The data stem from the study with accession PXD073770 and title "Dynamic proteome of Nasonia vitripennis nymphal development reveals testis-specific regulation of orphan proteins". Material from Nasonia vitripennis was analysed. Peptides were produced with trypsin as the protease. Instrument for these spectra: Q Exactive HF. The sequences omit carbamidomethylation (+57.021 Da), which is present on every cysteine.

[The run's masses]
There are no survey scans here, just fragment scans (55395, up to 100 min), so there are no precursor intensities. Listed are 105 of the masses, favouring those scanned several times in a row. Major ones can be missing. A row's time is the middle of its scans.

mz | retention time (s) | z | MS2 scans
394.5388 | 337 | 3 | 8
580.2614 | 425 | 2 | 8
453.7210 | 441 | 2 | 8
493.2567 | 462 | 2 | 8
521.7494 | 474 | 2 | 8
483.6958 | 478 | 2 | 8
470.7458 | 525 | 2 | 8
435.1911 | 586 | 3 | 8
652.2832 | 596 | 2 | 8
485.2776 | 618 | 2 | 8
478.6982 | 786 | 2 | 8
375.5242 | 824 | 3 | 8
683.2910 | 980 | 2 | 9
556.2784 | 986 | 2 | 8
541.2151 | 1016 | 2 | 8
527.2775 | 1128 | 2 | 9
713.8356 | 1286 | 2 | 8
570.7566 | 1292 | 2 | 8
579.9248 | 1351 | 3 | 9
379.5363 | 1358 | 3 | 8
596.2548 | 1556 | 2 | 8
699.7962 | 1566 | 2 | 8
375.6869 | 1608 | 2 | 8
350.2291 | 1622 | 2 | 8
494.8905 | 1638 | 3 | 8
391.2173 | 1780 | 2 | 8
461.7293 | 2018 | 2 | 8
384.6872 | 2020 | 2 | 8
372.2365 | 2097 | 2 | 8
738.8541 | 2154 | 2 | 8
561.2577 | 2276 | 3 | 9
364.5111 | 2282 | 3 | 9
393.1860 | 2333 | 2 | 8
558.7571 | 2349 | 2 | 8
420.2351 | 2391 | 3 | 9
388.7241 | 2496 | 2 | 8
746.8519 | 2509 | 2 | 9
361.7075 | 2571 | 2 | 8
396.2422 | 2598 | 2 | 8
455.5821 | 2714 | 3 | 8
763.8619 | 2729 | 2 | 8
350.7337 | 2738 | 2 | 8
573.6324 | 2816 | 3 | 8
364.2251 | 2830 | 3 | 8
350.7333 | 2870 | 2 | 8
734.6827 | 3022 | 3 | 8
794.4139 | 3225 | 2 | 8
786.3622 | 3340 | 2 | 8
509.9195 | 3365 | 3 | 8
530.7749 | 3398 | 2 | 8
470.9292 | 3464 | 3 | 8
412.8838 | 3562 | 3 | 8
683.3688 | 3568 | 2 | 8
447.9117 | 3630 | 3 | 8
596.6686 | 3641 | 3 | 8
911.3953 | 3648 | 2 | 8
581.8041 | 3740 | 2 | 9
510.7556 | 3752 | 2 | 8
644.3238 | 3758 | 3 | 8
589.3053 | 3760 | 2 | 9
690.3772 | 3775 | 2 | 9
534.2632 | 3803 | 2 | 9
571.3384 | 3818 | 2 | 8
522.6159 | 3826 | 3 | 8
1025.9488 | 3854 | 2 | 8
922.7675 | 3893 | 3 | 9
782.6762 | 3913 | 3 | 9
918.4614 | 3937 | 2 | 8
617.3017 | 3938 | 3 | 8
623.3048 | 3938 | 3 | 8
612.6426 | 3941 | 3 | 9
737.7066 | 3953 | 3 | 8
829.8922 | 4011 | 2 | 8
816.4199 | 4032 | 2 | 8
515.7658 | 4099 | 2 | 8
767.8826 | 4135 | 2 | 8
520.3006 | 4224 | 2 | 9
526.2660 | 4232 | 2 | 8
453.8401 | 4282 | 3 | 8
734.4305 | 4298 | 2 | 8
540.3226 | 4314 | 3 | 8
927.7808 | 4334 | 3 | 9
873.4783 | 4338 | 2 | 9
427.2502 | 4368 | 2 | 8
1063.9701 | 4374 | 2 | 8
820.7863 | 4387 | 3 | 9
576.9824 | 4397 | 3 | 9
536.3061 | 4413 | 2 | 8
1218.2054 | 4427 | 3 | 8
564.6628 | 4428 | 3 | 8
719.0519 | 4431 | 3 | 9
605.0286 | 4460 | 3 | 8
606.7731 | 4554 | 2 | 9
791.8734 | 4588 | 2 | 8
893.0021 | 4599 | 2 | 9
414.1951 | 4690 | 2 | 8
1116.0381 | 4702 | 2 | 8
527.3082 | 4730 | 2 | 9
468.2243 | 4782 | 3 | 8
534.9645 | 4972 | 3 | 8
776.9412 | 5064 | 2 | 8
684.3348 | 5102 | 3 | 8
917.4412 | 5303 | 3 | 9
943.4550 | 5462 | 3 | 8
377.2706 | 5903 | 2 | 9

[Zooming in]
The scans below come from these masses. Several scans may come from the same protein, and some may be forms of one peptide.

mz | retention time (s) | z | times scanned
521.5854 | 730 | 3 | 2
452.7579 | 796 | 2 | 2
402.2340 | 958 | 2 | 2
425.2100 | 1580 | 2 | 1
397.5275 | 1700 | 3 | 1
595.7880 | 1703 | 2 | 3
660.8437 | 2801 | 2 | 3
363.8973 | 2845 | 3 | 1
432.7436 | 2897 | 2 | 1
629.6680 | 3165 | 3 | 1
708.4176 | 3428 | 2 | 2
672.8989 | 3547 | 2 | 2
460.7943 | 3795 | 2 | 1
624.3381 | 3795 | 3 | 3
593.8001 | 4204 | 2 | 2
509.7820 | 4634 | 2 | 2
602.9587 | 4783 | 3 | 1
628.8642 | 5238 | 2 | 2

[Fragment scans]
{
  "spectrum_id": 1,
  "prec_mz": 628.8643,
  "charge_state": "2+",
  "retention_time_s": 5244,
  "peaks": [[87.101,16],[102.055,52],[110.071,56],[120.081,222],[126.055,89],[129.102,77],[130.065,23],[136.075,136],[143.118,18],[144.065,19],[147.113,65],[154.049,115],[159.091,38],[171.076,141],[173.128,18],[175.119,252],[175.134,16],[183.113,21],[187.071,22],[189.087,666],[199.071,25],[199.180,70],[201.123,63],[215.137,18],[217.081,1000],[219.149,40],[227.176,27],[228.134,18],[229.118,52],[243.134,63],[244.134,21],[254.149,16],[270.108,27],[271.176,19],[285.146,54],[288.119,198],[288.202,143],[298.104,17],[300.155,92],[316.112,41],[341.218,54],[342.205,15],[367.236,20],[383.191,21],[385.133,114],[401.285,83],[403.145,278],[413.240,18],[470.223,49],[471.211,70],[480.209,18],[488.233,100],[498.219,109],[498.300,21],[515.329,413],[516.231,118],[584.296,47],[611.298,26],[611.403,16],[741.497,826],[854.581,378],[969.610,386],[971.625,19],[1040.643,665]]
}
Peak annotations: 217.08 = b2; 741.50 = y6; 189.09 = a2; 1040.64 = y9; 515.33 = y4; 969.61 = y8; 854.58 = y7; 403.15 = b4; 175.12 = y1; 288.12 = b3; 288.20 = y2; 516.23 = b5; 385.13 = b4-18; 498.22 = b5-18; 488.23 = a5; 300.16 = int. ADL; 401.29 = y3; 199.18 = int. LL-28; 201.12 = int. DL-28; 341.22 = int. LLN; 102.06 = Imm-E; 229.12 = int. DL; 316.11 = int. EAD; 227.18 = int. LL; 270.11 = b3-18; 611.30 = b6-18; 199.07 = b2-18; 187.07 = int. AD; 498.30 = y4-17; 271.18 = y2-17; 228.13 = int. LN; 413.24 = int. ADLL; 298.10 = int. EAD-18; 342.21 = int. DLL
Peptide call: SEADLLLNLLR (99%)
Source protein: Proteasome inhibitor PI31 subunit (100122261, A0A7M7G7Z4)

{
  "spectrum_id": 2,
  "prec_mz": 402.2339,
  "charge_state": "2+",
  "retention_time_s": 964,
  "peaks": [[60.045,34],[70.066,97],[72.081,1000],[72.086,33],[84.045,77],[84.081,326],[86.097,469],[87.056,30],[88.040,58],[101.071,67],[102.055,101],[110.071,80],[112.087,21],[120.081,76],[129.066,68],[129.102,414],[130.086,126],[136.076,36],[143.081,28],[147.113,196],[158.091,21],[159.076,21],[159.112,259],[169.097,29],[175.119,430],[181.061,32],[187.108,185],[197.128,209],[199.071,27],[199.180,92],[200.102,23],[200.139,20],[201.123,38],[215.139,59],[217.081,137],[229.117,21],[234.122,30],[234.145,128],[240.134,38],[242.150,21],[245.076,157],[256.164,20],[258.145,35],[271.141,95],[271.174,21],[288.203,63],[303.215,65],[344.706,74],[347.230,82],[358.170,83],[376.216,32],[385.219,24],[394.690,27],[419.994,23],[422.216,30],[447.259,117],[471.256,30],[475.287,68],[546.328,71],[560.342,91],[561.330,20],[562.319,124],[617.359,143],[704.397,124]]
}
Peak annotations: 72.08 = Imm-V; 86.10 = Imm-L/I; 129.10 = y1-18; 84.08 = Imm-K-17; 159.11 = a2; 147.11 = y1; 187.11 = b2; 617.36 = y6; 234.15 = y2; 130.09 = y1-17; 704.40 = y7; 271.14 = int. AAQ; 358.17 = int. SAAQ; 347.23 = y3; 84.05 = Imm-Q-17; 546.33 = y5; 475.29 = y4; 101.07 = Imm-Q; 201.12 = int. IS; 240.13 = b3-18; 258.15 = b3; 60.05 = Imm-S; 169.10 = b2-18; 143.08 = int. AA; 200.10 = int. AQ; 159.08 = int. SA; 242.15 = int. QI
Peptide call: VSAAQISK (99%)
Source protein: Proteasome inhibitor PI31 subunit (100122261, A0A7M7G7Z4)

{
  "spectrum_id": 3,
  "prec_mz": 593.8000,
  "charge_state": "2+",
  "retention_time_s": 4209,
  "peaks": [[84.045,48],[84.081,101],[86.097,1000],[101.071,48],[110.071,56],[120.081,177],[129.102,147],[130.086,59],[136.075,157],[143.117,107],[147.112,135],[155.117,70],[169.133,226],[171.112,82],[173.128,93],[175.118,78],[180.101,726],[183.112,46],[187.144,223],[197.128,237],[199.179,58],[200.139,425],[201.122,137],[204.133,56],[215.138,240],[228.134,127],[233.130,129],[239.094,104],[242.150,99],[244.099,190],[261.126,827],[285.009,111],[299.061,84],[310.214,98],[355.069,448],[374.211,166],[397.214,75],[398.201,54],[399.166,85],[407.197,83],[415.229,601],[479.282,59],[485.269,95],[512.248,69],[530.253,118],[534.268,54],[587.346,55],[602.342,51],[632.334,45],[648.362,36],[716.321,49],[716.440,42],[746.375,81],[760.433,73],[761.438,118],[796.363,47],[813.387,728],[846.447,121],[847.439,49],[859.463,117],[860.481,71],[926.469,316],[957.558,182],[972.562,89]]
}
Peak annotations: 86.10 = Imm-L/I; 261.13 = b2; 813.39 = y7; 415.23 = y4; 926.47 = y8; 197.13 = b2-64; 374.21 = b3; 129.10 = y1-18; 147.11 = y1; 233.13 = a2; 530.25 = y5; 84.08 = Imm-K-17; 310.21 = b3-64; 399.17 = int. PWD; 407.20 = y7^2; 512.25 = y5-18; 130.09 = y1-17; 204.13 = y2; 398.20 = y4-17; 796.36 = y7-17
Peptide call: IM[Oxidation]LPWDPNGK (99%)
Source protein: 40S ribosomal protein S3 (100114225, A0A7M7GAL4)

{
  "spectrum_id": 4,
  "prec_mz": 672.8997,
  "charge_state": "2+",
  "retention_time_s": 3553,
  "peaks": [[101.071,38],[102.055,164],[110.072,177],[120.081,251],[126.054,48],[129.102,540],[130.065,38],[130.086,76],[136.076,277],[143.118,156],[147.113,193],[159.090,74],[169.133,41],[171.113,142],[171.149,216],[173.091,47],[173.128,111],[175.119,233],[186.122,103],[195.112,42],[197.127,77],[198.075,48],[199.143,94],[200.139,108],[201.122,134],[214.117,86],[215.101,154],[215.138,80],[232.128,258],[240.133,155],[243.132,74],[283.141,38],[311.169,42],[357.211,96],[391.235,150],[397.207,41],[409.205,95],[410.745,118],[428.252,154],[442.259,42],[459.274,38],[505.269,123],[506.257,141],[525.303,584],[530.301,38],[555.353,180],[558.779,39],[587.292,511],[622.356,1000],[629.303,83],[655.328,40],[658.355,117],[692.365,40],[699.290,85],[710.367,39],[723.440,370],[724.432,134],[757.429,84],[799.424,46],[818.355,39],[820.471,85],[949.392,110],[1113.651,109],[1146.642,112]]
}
Peak annotations: 622.36 = y6; 525.30 = y5; 723.44 = b7; 232.13 = y2; 171.15 = a2; 555.35 = b5; 215.10 = y2-17; 428.25 = y4; 391.24 = int. PPPV; 410.75 = b8^2; 1146.64 = y11; 1113.65 = b11; 357.21 = int. KDL; 199.14 = b2; 214.12 = y2-18; 442.26 = b4; 311.17 = int. PVN; 397.21 = int. DLPA; 459.27 = b9^2
Peptide call: VVKDLPAPPPVNV (99%)
Source protein: 40S ribosomal protein S3 (100114225, A0A7M7GAL4)

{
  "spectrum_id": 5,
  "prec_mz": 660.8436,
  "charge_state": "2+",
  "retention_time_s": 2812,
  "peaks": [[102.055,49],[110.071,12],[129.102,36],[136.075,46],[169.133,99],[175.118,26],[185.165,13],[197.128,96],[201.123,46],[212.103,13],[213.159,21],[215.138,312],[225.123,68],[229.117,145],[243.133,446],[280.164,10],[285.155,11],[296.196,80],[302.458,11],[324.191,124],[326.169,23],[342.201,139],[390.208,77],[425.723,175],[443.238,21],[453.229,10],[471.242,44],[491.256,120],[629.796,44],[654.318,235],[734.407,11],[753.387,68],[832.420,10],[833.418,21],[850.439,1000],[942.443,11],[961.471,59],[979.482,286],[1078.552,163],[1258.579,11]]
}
Peak annotations: 850.44 = y8; 243.13 = b2; 215.14 = a2; 979.48 = y9; 654.32 = y6; 425.72 = y8^2; 1078.55 = y10; 229.12 = int. VE; 342.20 = b3; 324.19 = b3-18; 491.26 = y5; 169.13 = int. PV-28; 197.13 = int. PV; 390.21 = y4; 753.39 = y7; 225.12 = b2-18; 961.47 = y9-18; 102.06 = a1; 136.08 = Imm-Y; 201.12 = int. VE-28; 471.24 = b4; 175.12 = y1; 326.17 = int. VEP; 833.42 = y8-17; 213.16 = int. LV; 185.17 = int. LV-28; 453.23 = b4-18
Peptide call: ELVEPVYTGTGR (99%)
Source protein: Proteasome inhibitor PI31 subunit (100122261, A0A7M7G7Z4)

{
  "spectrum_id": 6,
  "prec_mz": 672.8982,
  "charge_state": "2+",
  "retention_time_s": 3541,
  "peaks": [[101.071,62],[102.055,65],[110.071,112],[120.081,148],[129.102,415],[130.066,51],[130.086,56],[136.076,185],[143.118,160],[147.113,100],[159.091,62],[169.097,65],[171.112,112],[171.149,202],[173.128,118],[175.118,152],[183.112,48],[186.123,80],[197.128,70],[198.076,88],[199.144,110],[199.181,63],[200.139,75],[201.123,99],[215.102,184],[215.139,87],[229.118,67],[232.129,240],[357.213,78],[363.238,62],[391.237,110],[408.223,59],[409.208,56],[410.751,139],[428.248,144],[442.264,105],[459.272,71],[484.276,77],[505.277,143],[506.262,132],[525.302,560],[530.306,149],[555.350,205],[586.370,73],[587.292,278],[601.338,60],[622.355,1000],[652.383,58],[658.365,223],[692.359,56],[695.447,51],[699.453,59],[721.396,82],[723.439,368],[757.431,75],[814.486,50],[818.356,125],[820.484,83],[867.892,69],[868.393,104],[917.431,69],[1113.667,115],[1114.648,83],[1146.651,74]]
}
Same precursor as scan 4 and at about the same time. Shared peaks include scan 4's b8^2, b9^2, b11, y2, y4, y5, y6 and y11.
Peak annotations: 622.36 = y6; 525.30 = y5; 723.44 = b7; 232.13 = y2; 555.35 = b5; 171.15 = a2; 215.10 = y2-17; 428.25 = y4; 505.28 = int. PPPVN; 410.75 = b8^2; 1113.67 = b11; 199.14 = b2; 442.26 = b4; 201.12 = int. DL-28; 820.48 = b8; 357.21 = int. KDL; 1146.65 = y11; 459.27 = b9^2; 197.13 = int. PV; 229.12 = int. DL; 169.10 = int. PA; 408.22 = int. PPVN; 695.45 = a7
Peptide call: VVKDLPAPPPVNV (99%)
Source protein: 40S ribosomal protein S3 (100114225, A0A7M7GAL4)

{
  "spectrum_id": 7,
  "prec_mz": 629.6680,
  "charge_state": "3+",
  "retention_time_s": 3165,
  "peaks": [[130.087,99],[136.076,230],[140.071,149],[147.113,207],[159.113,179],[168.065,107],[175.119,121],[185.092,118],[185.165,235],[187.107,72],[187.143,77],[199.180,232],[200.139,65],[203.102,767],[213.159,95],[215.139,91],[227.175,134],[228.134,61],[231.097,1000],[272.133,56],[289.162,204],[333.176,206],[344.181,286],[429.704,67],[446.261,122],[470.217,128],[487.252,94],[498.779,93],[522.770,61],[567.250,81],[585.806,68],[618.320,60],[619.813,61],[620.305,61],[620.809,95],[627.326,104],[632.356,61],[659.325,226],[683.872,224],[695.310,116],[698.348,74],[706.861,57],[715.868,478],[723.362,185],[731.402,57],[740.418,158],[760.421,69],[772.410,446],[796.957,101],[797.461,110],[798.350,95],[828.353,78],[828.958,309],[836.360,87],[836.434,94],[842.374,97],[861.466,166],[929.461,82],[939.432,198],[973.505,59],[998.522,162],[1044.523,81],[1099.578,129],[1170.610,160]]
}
Peak annotations: 231.10 = b2; 203.10 = a2; 715.87 = y13^2; 772.41 = y14^2; 828.96 = y15^2; 344.18 = b3; 185.17 = int. VL-28; 199.18 = int. II-28; 659.33 = y12^2; 683.87 = y13-64^2; 147.11 = y1; 333.18 = y3; 159.11 = int. SV-28; 861.47 = y8; 998.52 = y9; 1170.61 = y11; 227.18 = int. II; 1099.58 = y10; 446.26 = y4; 797.46 = y15-64^2+i; 627.33 = y12-64^2; 796.96 = y15-64^2; 130.09 = y1-17; 213.16 = int. VL; 187.11 = int. SV; 760.42 = y7; 585.81 = y11^2; 632.36 = y6; 619.81 = b11-17^2; 706.86 = y13-18^2
Peptide call: TEIILM[Oxidation]ATHTQSVLGEK (99%)
Source protein: 40S ribosomal protein S3 (100114225, A0A7M7GAL4)

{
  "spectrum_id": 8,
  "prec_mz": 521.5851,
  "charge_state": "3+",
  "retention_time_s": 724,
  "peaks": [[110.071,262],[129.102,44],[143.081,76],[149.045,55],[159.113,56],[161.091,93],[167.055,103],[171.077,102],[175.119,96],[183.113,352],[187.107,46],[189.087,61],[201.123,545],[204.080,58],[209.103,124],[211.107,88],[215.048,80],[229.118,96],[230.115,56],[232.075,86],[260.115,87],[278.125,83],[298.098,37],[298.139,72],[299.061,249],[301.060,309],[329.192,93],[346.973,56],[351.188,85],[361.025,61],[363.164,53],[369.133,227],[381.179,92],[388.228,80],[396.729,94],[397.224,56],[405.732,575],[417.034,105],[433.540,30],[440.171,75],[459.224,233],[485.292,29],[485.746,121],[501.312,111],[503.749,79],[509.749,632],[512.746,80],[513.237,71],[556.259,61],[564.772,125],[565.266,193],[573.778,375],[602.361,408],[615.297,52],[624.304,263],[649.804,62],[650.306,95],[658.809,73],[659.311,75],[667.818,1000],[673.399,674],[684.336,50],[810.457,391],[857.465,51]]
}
Peak annotations: 667.82 = y12^2; 509.75 = y9^2; 201.12 = a2; 573.78 = y10^2; 624.30 = y11^2; 459.22 = y8^2; 565.27 = y10-17^2; 564.77 = y10-18^2; 171.08 = int. ST-18; 175.12 = y1; 229.12 = b2; 161.09 = int. ST-28; 329.19 = y3; 211.11 = b2-18; 351.19 = y6^2; 659.31 = y12-17^2; 658.81 = y12-18^2; 298.14 = b3-18; 189.09 = int. ST; 230.12 = int. TQ; 159.11 = int. VS-28; 615.30 = y11-18^2; 684.34 = y6-17; 187.11 = int. VS; 485.29 = y4
Peptide call: EVSTQTSESERPGR (99%)
Source protein: Proteasome inhibitor PI31 subunit (100122261, A0A7M7G7Z4)
Probably co-isolated: ACHATIVNR (2+), giving 232.08 = b2; 369.13 = b3; 388.23 = y3; 440.17 = b4; 501.31 = y4; 602.36 = y5; 673.40 = y6; 810.46 = y7

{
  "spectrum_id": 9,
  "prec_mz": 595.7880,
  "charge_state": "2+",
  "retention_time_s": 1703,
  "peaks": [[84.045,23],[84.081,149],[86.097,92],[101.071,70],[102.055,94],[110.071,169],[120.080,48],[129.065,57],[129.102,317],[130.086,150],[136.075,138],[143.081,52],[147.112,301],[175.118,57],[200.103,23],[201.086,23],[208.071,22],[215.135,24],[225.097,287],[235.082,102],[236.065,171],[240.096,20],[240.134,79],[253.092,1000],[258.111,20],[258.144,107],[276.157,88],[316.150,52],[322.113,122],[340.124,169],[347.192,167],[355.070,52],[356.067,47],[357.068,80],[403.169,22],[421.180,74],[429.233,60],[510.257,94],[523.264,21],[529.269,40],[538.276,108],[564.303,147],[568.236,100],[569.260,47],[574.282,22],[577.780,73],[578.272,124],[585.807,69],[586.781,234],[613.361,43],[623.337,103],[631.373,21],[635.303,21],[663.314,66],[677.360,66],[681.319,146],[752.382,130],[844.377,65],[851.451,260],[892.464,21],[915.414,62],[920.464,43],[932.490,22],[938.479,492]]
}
Peak annotations: 253.09 = b2; 938.48 = y8; 129.10 = y1-18; 147.11 = y1; 225.10 = a2; 851.45 = y7; 586.78 = precursor-18^2; 340.12 = b3; 110.07 = Imm-H; 347.19 = y3; 130.09 = y1-17; 84.08 = Imm-K-17; 681.32 = b6; 136.08 = Imm-Y; 752.38 = y6; 322.11 = b3-18; 538.28 = y9^2; 258.14 = y2-18; 623.34 = y5; 235.08 = b2-18; 568.24 = b5; 102.06 = Imm-E; 510.26 = y4; 86.10 = Imm-L/I; 276.16 = y2; 421.18 = b4-18; 663.31 = b6-18; 844.38 = b7; 915.41 = b8; 429.23 = int. SVEL; 316.15 = int. SVE; 920.46 = y8-18; 529.27 = y9-18^2; 201.09 = int. AE; 84.05 = Imm-E-18
Peptide call: DHSVELYAEK (99%)
Source protein: 40S ribosomal protein S3 (100114225, A0A7M7GAL4)

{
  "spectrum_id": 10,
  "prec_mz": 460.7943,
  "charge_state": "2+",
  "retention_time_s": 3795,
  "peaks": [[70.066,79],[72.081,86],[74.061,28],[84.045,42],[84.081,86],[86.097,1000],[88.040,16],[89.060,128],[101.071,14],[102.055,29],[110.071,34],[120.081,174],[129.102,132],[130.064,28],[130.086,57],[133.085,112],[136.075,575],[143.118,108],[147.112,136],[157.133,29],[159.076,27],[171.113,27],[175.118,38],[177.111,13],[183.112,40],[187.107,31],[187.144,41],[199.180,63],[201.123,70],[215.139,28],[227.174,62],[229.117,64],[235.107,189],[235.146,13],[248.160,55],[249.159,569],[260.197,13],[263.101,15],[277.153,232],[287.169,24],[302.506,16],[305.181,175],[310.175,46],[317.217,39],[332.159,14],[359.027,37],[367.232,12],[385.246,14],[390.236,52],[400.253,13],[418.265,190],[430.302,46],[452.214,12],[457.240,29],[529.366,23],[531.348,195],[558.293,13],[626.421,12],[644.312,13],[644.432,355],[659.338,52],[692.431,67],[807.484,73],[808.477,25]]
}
Peak annotations: 86.10 = Imm-L/I; 136.08 = Imm-Y; 249.16 = a2; 644.43 = y6; 277.15 = b2; 531.35 = y5; 418.27 = y4; 305.18 = y3; 147.11 = y1; 129.10 = y1-18; 143.12 = int. IG-28; 84.08 = Imm-K-17; 201.12 = y4-17^2; 199.18 = int. IL-28; 227.17 = int. IL; 130.09 = y1-17; 248.16 = y2; 390.24 = b3; 74.06 = Imm-T; 171.11 = int. IG; 159.08 = int. GT; 287.17 = y3-18; 385.25 = int. LIGT; 400.25 = y4-18; 626.42 = y6-18
Peptide call: LYILIGTK (99%)
Source protein: Proteasome inhibitor PI31 subunit (100122261, A0A7M7G7Z4)

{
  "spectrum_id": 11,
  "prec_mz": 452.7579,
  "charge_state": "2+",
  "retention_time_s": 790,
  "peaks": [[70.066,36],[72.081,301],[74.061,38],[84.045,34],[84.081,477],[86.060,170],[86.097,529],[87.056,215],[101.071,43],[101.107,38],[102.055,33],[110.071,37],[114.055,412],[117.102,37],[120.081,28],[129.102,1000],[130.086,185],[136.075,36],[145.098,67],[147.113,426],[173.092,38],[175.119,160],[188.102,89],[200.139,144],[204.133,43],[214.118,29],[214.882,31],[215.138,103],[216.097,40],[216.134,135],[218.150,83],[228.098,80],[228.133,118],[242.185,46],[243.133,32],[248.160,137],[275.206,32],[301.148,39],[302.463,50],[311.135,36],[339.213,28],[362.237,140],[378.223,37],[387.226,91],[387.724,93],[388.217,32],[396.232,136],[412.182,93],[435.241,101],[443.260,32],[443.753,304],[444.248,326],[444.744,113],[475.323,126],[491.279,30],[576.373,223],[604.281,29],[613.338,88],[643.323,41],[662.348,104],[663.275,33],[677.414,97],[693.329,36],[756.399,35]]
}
Peak annotations: 129.10 = y1-18; 86.10 = Imm-L/I; 84.08 = Imm-K-17; 147.11 = y1; 114.06 = b1; 444.25 = precursor-17^2; 443.75 = precursor-18^2; 576.37 = y5; 87.06 = Imm-N; 130.09 = y1-17; 86.06 = a1; 362.24 = y3; 396.23 = y7^2; 216.13 = int. SK; 475.32 = y4; 215.14 = int. TI; 677.41 = y6; 387.72 = y7-17^2; 412.18 = b4-18; 387.23 = y7-18^2; 188.10 = int. NT-28; 228.10 = b2; 216.10 = int. NT; 301.15 = a3; 101.11 = Imm-K; 74.06 = Imm-T; 311.14 = b3-18; 275.21 = y2; 339.21 = y6^2
Peptide call: [Acetyl]-ANTTISKK (99%)
Source protein: 40S ribosomal protein S3 (100114225, A0A7M7GAL4)

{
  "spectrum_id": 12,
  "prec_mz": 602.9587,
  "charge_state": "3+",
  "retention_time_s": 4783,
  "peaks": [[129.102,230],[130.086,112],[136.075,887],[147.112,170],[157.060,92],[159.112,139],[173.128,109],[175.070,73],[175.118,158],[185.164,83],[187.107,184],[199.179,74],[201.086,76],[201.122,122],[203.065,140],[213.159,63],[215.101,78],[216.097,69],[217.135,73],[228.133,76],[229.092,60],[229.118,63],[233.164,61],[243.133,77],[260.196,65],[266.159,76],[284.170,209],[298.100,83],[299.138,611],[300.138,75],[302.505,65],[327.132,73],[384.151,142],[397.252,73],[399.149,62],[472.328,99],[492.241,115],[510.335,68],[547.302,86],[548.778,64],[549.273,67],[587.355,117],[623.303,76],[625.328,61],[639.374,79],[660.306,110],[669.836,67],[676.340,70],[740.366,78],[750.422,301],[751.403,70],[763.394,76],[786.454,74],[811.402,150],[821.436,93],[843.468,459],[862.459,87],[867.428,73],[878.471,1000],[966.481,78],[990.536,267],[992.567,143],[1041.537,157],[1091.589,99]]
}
Peak annotations: 843.47 = y7; 990.54 = y8; 129.10 = y1-18; 284.17 = y2; 147.11 = y1; 130.09 = y1-17; 1091.59 = y9; 298.10 = b3-18; 639.37 = y5; 201.09 = b2; 266.16 = y2-18; 786.45 = y6; 397.25 = y3; 510.34 = y4; 399.15 = b4-18
Peptide call: [Acetyl]-ASDTANNTFGFELLHK (99%)
Source protein: Proteasome inhibitor PI31 subunit (100122261, A0A7M7G7Z4)

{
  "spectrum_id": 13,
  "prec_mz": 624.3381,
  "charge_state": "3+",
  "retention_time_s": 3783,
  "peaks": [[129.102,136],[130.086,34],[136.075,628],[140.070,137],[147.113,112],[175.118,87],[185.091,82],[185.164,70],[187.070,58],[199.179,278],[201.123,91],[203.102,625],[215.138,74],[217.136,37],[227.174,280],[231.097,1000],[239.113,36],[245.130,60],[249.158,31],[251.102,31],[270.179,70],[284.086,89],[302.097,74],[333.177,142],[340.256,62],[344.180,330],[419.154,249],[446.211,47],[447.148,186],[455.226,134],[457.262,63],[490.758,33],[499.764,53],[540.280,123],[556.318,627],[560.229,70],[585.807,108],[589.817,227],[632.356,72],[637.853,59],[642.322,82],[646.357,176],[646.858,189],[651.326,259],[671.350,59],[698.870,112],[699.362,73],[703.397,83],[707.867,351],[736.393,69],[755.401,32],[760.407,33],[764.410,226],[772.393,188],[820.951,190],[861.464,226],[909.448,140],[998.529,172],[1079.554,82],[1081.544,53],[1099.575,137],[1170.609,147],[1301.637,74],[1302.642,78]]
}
Relative to scan 7, this peptide measures about 15.99 Da lighter. Shared peaks include that scan's y3, y6, y7, y8, y9, y10, y11 and y11^2. Shifted by that mass, divided by the ion's charge: scan 7's y12^2 to 651.33, y13^2 to 707.87, y14^2 to 764.41, y15^2 to 820.95.
Peak annotations: 231.10 = b2; 203.10 = a2; 707.87 = y13^2; 344.18 = b3; 227.17 = int. II; 199.18 = int. II-28; 651.33 = y12^2; 764.41 = y14^2; 861.46 = y8; 820.95 = y15^2; 998.53 = y9; 1170.61 = y11; 333.18 = y3; 1099.58 = y10; 129.10 = y1-18; 147.11 = y1; 698.87 = y13-18^2; 585.81 = y11^2; 642.32 = y12-18^2; 1302.64 = y12+i; 1301.64 = y12; 699.36 = y13-17^2; 632.36 = y6; 270.18 = int. VLG; 457.26 = b4; 340.26 = int. IIL; 245.13 = int. LM; 499.76 = y9^2; 1081.54 = y10-18; 217.14 = int. LM-28; 239.11 = int. TH; 130.09 = y1-17; 760.41 = y7; 490.76 = y9-18^2; 755.40 = y14-18^2
Peptide call: TEIILMATHTQSVLGEK (99%)
Source protein: 40S ribosomal protein S3 (100114225, A0A7M7GAL4)
Probably co-isolated: EGDYLIVGLHTDPAVNR (3+), giving 175.12 = y1; 187.07 = b2; 302.10 = b3; 556.32 = y5; 772.39 = y7; 909.45 = y8; 1079.55 = y10

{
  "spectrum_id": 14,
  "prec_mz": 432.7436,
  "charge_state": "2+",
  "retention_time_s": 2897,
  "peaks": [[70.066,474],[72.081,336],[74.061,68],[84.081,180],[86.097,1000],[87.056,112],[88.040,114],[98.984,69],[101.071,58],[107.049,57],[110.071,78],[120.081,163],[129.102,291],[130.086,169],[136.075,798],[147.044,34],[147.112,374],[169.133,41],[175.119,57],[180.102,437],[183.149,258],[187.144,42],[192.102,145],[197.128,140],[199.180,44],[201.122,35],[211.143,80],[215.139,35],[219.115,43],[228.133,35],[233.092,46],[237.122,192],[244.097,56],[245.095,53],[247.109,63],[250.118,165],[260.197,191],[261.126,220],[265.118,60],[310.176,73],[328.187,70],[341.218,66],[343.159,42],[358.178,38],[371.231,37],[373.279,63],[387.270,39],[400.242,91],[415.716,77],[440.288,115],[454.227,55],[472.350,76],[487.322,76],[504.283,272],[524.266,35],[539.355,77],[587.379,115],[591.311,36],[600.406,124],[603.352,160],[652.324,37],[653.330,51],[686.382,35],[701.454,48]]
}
Peak annotations: 86.10 = Imm-L/I; 136.08 = Imm-Y; 147.11 = y1; 72.08 = Imm-V; 129.10 = y1-18; 260.20 = y2; 84.08 = Imm-K-17; 130.09 = y1-17; 250.12 = a2; 587.38 = y5; 88.04 = Imm-D; 87.06 = a1; 472.35 = y4; 328.19 = int. DVL; 373.28 = y3
Peptide call: NYDVLLK (85%)

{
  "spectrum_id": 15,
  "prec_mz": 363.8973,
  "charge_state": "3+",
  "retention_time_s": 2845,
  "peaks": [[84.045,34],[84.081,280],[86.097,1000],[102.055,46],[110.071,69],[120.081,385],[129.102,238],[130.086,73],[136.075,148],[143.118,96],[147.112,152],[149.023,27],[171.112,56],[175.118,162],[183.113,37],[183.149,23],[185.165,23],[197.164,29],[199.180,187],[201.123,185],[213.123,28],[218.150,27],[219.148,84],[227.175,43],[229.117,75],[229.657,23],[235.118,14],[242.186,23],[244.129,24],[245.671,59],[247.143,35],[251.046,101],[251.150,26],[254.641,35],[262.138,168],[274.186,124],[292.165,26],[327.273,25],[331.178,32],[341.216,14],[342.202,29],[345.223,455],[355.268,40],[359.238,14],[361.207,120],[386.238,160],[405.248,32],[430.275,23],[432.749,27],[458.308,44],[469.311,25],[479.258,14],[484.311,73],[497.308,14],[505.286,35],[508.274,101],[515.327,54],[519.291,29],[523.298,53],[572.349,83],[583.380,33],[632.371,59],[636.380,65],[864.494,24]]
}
Peak annotations: 86.10 = Imm-L/I; 345.22 = y3; 84.08 = Imm-K-17; 175.12 = y1; 136.08 = Imm-Y; 274.19 = y2; 572.35 = y6; 632.37 = b6; 515.33 = y5; 458.31 = y4; 355.27 = int. KLI; 405.25 = b3; 292.17 = b2; 229.66 = y4^2; 341.22 = int. LIGG
Peptide call: YKLIGGLAVR (99%)
Source protein: 40S ribosomal protein S3 (100114225, A0A7M7GAL4)
Probably co-isolated: LLDIIHPAAK (3+), giving 147.11 = y1; 218.15 = y2; 227.18 = b2; 342.20 = b3; 386.24 = y4; 523.30 = y5; 636.38 = y6; 864.49 = y8

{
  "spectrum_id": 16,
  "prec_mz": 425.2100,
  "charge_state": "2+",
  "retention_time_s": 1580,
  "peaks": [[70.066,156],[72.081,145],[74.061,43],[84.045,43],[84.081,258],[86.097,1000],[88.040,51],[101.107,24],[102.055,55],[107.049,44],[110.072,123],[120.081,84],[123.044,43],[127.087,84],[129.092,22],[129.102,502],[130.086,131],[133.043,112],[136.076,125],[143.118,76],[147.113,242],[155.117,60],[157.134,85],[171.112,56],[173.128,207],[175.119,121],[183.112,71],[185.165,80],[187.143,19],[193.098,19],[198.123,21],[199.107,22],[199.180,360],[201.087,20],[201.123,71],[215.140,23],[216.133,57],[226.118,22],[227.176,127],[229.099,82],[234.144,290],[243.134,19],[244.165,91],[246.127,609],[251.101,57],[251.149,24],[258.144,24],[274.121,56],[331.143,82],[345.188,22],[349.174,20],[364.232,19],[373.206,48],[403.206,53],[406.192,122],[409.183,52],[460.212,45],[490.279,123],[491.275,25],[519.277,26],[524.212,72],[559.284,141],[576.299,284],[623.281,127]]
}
Peak annotations: 86.10 = Imm-L/I; 246.13 = a2; 129.10 = y1-18; 234.14 = y2; 576.30 = y6; 84.08 = Imm-K-17; 147.11 = y1; 130.09 = y1-17; 406.19 = y4; 133.04 = a1; 331.14 = b3; 143.12 = int. LG-28; 216.13 = y2-18; 274.12 = b2; 171.11 = int. LG; 88.04 = Imm-D; 519.28 = y5; 101.11 = Imm-K; 349.17 = y3
Peptide call: CLGIGDSK (99%)
Source protein: Proteasome inhibitor PI31 subunit (100122261, A0A7M7G7Z4)

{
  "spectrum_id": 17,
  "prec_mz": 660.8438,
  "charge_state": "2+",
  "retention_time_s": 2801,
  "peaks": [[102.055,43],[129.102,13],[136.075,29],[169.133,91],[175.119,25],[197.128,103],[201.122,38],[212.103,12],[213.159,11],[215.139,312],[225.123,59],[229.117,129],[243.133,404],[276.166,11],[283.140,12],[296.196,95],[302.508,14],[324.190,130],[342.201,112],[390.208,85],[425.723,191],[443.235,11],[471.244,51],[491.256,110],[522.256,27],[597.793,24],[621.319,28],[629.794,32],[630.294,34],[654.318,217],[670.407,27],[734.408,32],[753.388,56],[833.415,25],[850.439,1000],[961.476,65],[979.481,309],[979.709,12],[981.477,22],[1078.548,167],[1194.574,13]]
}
The same precursor as scan 5 and at about the same time. Shared peaks include that scan's y4, y5, y6, y7, y8, y8^2, y9 and y10.
Peak annotations: 850.44 = y8; 243.13 = b2; 215.14 = a2; 979.48 = y9; 654.32 = y6; 425.72 = y8^2; 1078.55 = y10; 324.19 = b3-18; 229.12 = int. VE; 342.20 = b3; 491.26 = y5; 197.13 = int. PV; 169.13 = int. PV-28; 390.21 = y4; 961.48 = y9-18; 225.12 = b2-18; 753.39 = y7; 471.24 = b4; 102.06 = a1; 201.12 = int. VE-28; 136.08 = Imm-Y; 833.42 = y8-17; 175.12 = y1; 213.16 = int. LV
Peptide call: ELVEPVYTGTGR (99%)
Source protein: Proteasome inhibitor PI31 subunit (100122261, A0A7M7G7Z4)

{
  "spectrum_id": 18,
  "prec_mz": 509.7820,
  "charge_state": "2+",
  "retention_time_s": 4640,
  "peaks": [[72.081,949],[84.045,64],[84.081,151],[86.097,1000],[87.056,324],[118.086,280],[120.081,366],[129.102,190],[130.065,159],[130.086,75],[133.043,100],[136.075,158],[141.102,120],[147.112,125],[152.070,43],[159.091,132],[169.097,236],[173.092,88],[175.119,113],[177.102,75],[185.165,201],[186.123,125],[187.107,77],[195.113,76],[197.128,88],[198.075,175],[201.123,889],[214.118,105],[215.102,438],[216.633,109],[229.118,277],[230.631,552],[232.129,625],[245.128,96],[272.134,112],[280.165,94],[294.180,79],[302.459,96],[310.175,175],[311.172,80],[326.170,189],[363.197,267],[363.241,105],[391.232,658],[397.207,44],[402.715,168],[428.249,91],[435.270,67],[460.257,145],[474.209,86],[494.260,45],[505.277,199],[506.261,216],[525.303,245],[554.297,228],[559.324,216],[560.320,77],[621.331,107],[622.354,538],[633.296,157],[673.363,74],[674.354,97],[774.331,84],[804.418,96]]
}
Against scan 6, this peptide measures about 326.23 Da lighter. The peaks in common include that scan's y2, y4, y5 and y6. Shifted by that mass: that scan's b5 to 229.12 (b2 here), b7 to 397.21 (b4 here), b8 to 494.26 (b5 here).
Peak annotations: 86.10 = Imm-L/I; 72.08 = Imm-V; 201.12 = a2; 391.23 = int. PPPV; 232.13 = y2; 622.35 = y6; 215.10 = y2-17; 87.06 = Imm-N; 118.09 = y1; 229.12 = b2; 525.30 = y5; 169.10 = int. PA; 559.32 = int. PAPPPV; 505.28 = int. PPPVN; 326.17 = b3; 460.26 = int. PAPPP; 141.10 = int. PA-28; 214.12 = y2-18; 428.25 = y4; 197.13 = int. PV; 311.17 = int. PVN; 294.18 = int. PPV; 195.11 = int. PP; 494.26 = b5; 397.21 = b4
Peptide call: DLPAPPPVNV (99%)
Source protein: 40S ribosomal protein S3 (100114225, A0A7M7GAL4)

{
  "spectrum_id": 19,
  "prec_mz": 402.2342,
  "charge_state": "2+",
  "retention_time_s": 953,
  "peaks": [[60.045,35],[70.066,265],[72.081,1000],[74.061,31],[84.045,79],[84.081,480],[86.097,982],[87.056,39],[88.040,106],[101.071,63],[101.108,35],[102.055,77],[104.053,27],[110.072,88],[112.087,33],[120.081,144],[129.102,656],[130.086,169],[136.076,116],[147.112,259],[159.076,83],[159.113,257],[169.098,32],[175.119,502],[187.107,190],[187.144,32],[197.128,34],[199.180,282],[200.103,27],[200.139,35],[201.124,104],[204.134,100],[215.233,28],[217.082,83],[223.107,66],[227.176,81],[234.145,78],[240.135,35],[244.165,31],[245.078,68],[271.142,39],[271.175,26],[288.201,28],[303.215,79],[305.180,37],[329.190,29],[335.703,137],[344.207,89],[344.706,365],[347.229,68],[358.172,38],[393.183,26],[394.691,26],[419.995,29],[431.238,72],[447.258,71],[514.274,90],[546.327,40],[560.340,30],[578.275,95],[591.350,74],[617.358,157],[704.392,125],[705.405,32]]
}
Same precursor as scan 2 and at about the same time. Shared peaks include that scan's b2, y1, y2, y3, y5, y6 and y7.
Peak annotations: 72.08 = Imm-V; 86.10 = Imm-L/I; 129.10 = y1-18; 84.08 = Imm-K-17; 147.11 = y1; 159.11 = a2; 187.11 = b2; 130.09 = y1-17; 617.36 = y6; 704.39 = y7; 84.05 = Imm-Q-17; 234.15 = y2; 347.23 = y3; 101.07 = Imm-Q; 546.33 = y5; 271.14 = int. AAQ; 358.17 = int. SAAQ; 240.14 = b3-18; 60.05 = Imm-S; 101.11 = Imm-K; 169.10 = b2-18
Peptide call: VSAAQISK (99%)
Source protein: Proteasome inhibitor PI31 subunit (100122261, A0A7M7G7Z4)

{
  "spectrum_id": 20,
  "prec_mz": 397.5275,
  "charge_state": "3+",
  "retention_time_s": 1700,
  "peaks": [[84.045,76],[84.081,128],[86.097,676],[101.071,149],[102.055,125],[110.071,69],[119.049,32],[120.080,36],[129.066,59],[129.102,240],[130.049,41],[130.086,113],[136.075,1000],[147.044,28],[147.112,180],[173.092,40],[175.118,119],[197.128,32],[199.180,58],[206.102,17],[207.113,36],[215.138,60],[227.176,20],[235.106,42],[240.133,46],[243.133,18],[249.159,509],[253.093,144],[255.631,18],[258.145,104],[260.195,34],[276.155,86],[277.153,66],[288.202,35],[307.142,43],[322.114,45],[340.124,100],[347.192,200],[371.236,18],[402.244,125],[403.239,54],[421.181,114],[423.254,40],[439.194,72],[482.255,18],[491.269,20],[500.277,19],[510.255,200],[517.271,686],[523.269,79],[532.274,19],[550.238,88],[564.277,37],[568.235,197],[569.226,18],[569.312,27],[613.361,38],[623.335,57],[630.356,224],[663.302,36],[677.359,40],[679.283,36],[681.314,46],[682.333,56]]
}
Same neutral mass as scan 9, at another charge and at about the same time. The peaks in common include scan 9's b3, b5, b6, y1, y2, y3, y4 and y5.
Peak annotations: 136.08 = Imm-Y; 86.10 = Imm-L/I; 249.16 = int. LY-28; 129.10 = y1-18; 510.26 = y4; 347.19 = y3; 568.24 = b5; 147.11 = y1; 253.09 = b2; 84.08 = Imm-K-17; 102.06 = Imm-E; 421.18 = b4-18; 130.09 = y1-17; 258.15 = y2-18; 340.12 = b3; 276.16 = y2; 84.05 = Imm-E-18; 439.19 = b4; 110.07 = Imm-H; 277.15 = int. LY; 215.14 = int. EL-28; 623.34 = y5; 681.31 = b6; 322.11 = b3-18; 235.11 = int. YA; 663.30 = b6-18; 207.11 = int. YA-28; 243.13 = int. EL; 255.63 = y4^2
Peptide call: DHSVELYAEK (99%)
Source protein: 40S ribosomal protein S3 (100114225, A0A7M7GAL4)

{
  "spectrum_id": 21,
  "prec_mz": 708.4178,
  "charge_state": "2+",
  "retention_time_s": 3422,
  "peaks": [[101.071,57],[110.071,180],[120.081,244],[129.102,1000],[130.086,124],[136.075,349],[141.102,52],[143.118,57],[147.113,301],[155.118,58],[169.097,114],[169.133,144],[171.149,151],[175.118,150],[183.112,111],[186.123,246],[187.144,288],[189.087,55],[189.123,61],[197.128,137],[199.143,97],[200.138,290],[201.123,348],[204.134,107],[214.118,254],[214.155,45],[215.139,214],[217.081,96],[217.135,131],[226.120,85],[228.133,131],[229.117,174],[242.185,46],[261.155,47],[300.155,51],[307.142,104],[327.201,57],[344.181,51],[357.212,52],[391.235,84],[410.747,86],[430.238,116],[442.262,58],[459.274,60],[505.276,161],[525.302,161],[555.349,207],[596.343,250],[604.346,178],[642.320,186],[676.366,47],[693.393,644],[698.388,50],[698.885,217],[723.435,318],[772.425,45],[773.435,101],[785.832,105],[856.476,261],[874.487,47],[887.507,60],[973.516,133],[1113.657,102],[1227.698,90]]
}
Relative to scan 4, this peptide measures about 71.04 Da heavier. Shared peaks include scan 4's b2, b4, b5, b7, b8^2, b9^2 and b11. Shifted by that mass: that scan's y5 to 596.34 (y6 here), y6 to 693.39 (y7 here).
Peak annotations: 693.39 = y7; 723.44 = b7; 596.34 = y6; 555.35 = b5; 604.35 = int. PPPVNV; 505.28 = int. PPPVN; 171.15 = a2; 1113.66 = b11; 199.14 = b2; 1227.70 = b12; 410.75 = b8^2; 391.24 = int. PPPV; 189.12 = y2; 459.27 = b9^2; 442.26 = b4; 357.21 = int. KDL; 676.37 = y7-17
Peptide call: VVKDLPAPPPVNVA (99%)
Source protein: 40S ribosomal protein S3 (100114225, A0A7M7GAL4)

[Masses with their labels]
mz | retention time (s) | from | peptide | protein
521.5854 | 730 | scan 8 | EVSTQTSESERPGR | Proteasome inhibitor PI31 subunit (A0A7M7G7Z4)
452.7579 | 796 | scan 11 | [Acetyl]-ANTTISKK | 40S ribosomal protein S3 (A0A7M7GAL4)
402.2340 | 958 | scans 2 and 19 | VSAAQISK | Proteasome inhibitor PI31 subunit (A0A7M7G7Z4)
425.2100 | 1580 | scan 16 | CLGIGDSK | Proteasome inhibitor PI31 subunit (A0A7M7G7Z4)
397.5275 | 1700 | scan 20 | DHSVELYAEK | 40S ribosomal protein S3 (A0A7M7GAL4)
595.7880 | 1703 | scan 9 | DHSVELYAEK | 40S ribosomal protein S3 (A0A7M7GAL4)
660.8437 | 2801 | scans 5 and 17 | ELVEPVYTGTGR | Proteasome inhibitor PI31 subunit (A0A7M7G7Z4)
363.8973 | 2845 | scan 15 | YKLIGGLAVR | 40S ribosomal protein S3 (A0A7M7GAL4)
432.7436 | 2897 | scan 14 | NYDVLLK | -
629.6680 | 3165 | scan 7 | TEIILM[Oxidation]ATHTQSVLGEK | 40S ribosomal protein S3 (A0A7M7GAL4)
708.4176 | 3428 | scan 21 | VVKDLPAPPPVNVA | 40S ribosomal protein S3 (A0A7M7GAL4)
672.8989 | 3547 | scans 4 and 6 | VVKDLPAPPPVNV | 40S ribosomal protein S3 (A0A7M7GAL4)
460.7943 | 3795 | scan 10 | LYILIGTK | Proteasome inhibitor PI31 subunit (A0A7M7G7Z4)
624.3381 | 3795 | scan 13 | TEIILMATHTQSVLGEK | 40S ribosomal protein S3 (A0A7M7GAL4)
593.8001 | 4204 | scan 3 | IM[Oxidation]LPWDPNGK | 40S ribosomal protein S3 (A0A7M7GAL4)
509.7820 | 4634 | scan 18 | DLPAPPPVNV | 40S ribosomal protein S3 (A0A7M7GAL4)
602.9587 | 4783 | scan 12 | [Acetyl]-ASDTANNTFGFELLHK | Proteasome inhibitor PI31 subunit (A0A7M7G7Z4)
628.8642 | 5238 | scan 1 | SEADLLLNLLR | Proteasome inhibitor PI31 subunit (A0A7M7G7Z4)

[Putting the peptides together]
- Scans 1, 2, 5, 8, 10, 12, 16, 17 and 19: 7 peptides of Proteasome inhibitor PI31 subunit (100122261, A0A7M7G7Z4). These scans cover residues 2-25, 45-52, 84-102 and 142-167 of its 300 residues.
- Scans 3, 4, 6, 7, 9, 11, 13, 15, 18, 20 and 21: 8 peptides of 40S ribosomal protein S3 (100114225, A0A7M7GAL4). These scans cover residues 2-9, 47-63, 82-91, 108-117, 189-198 and 229-242 of its 242 residues.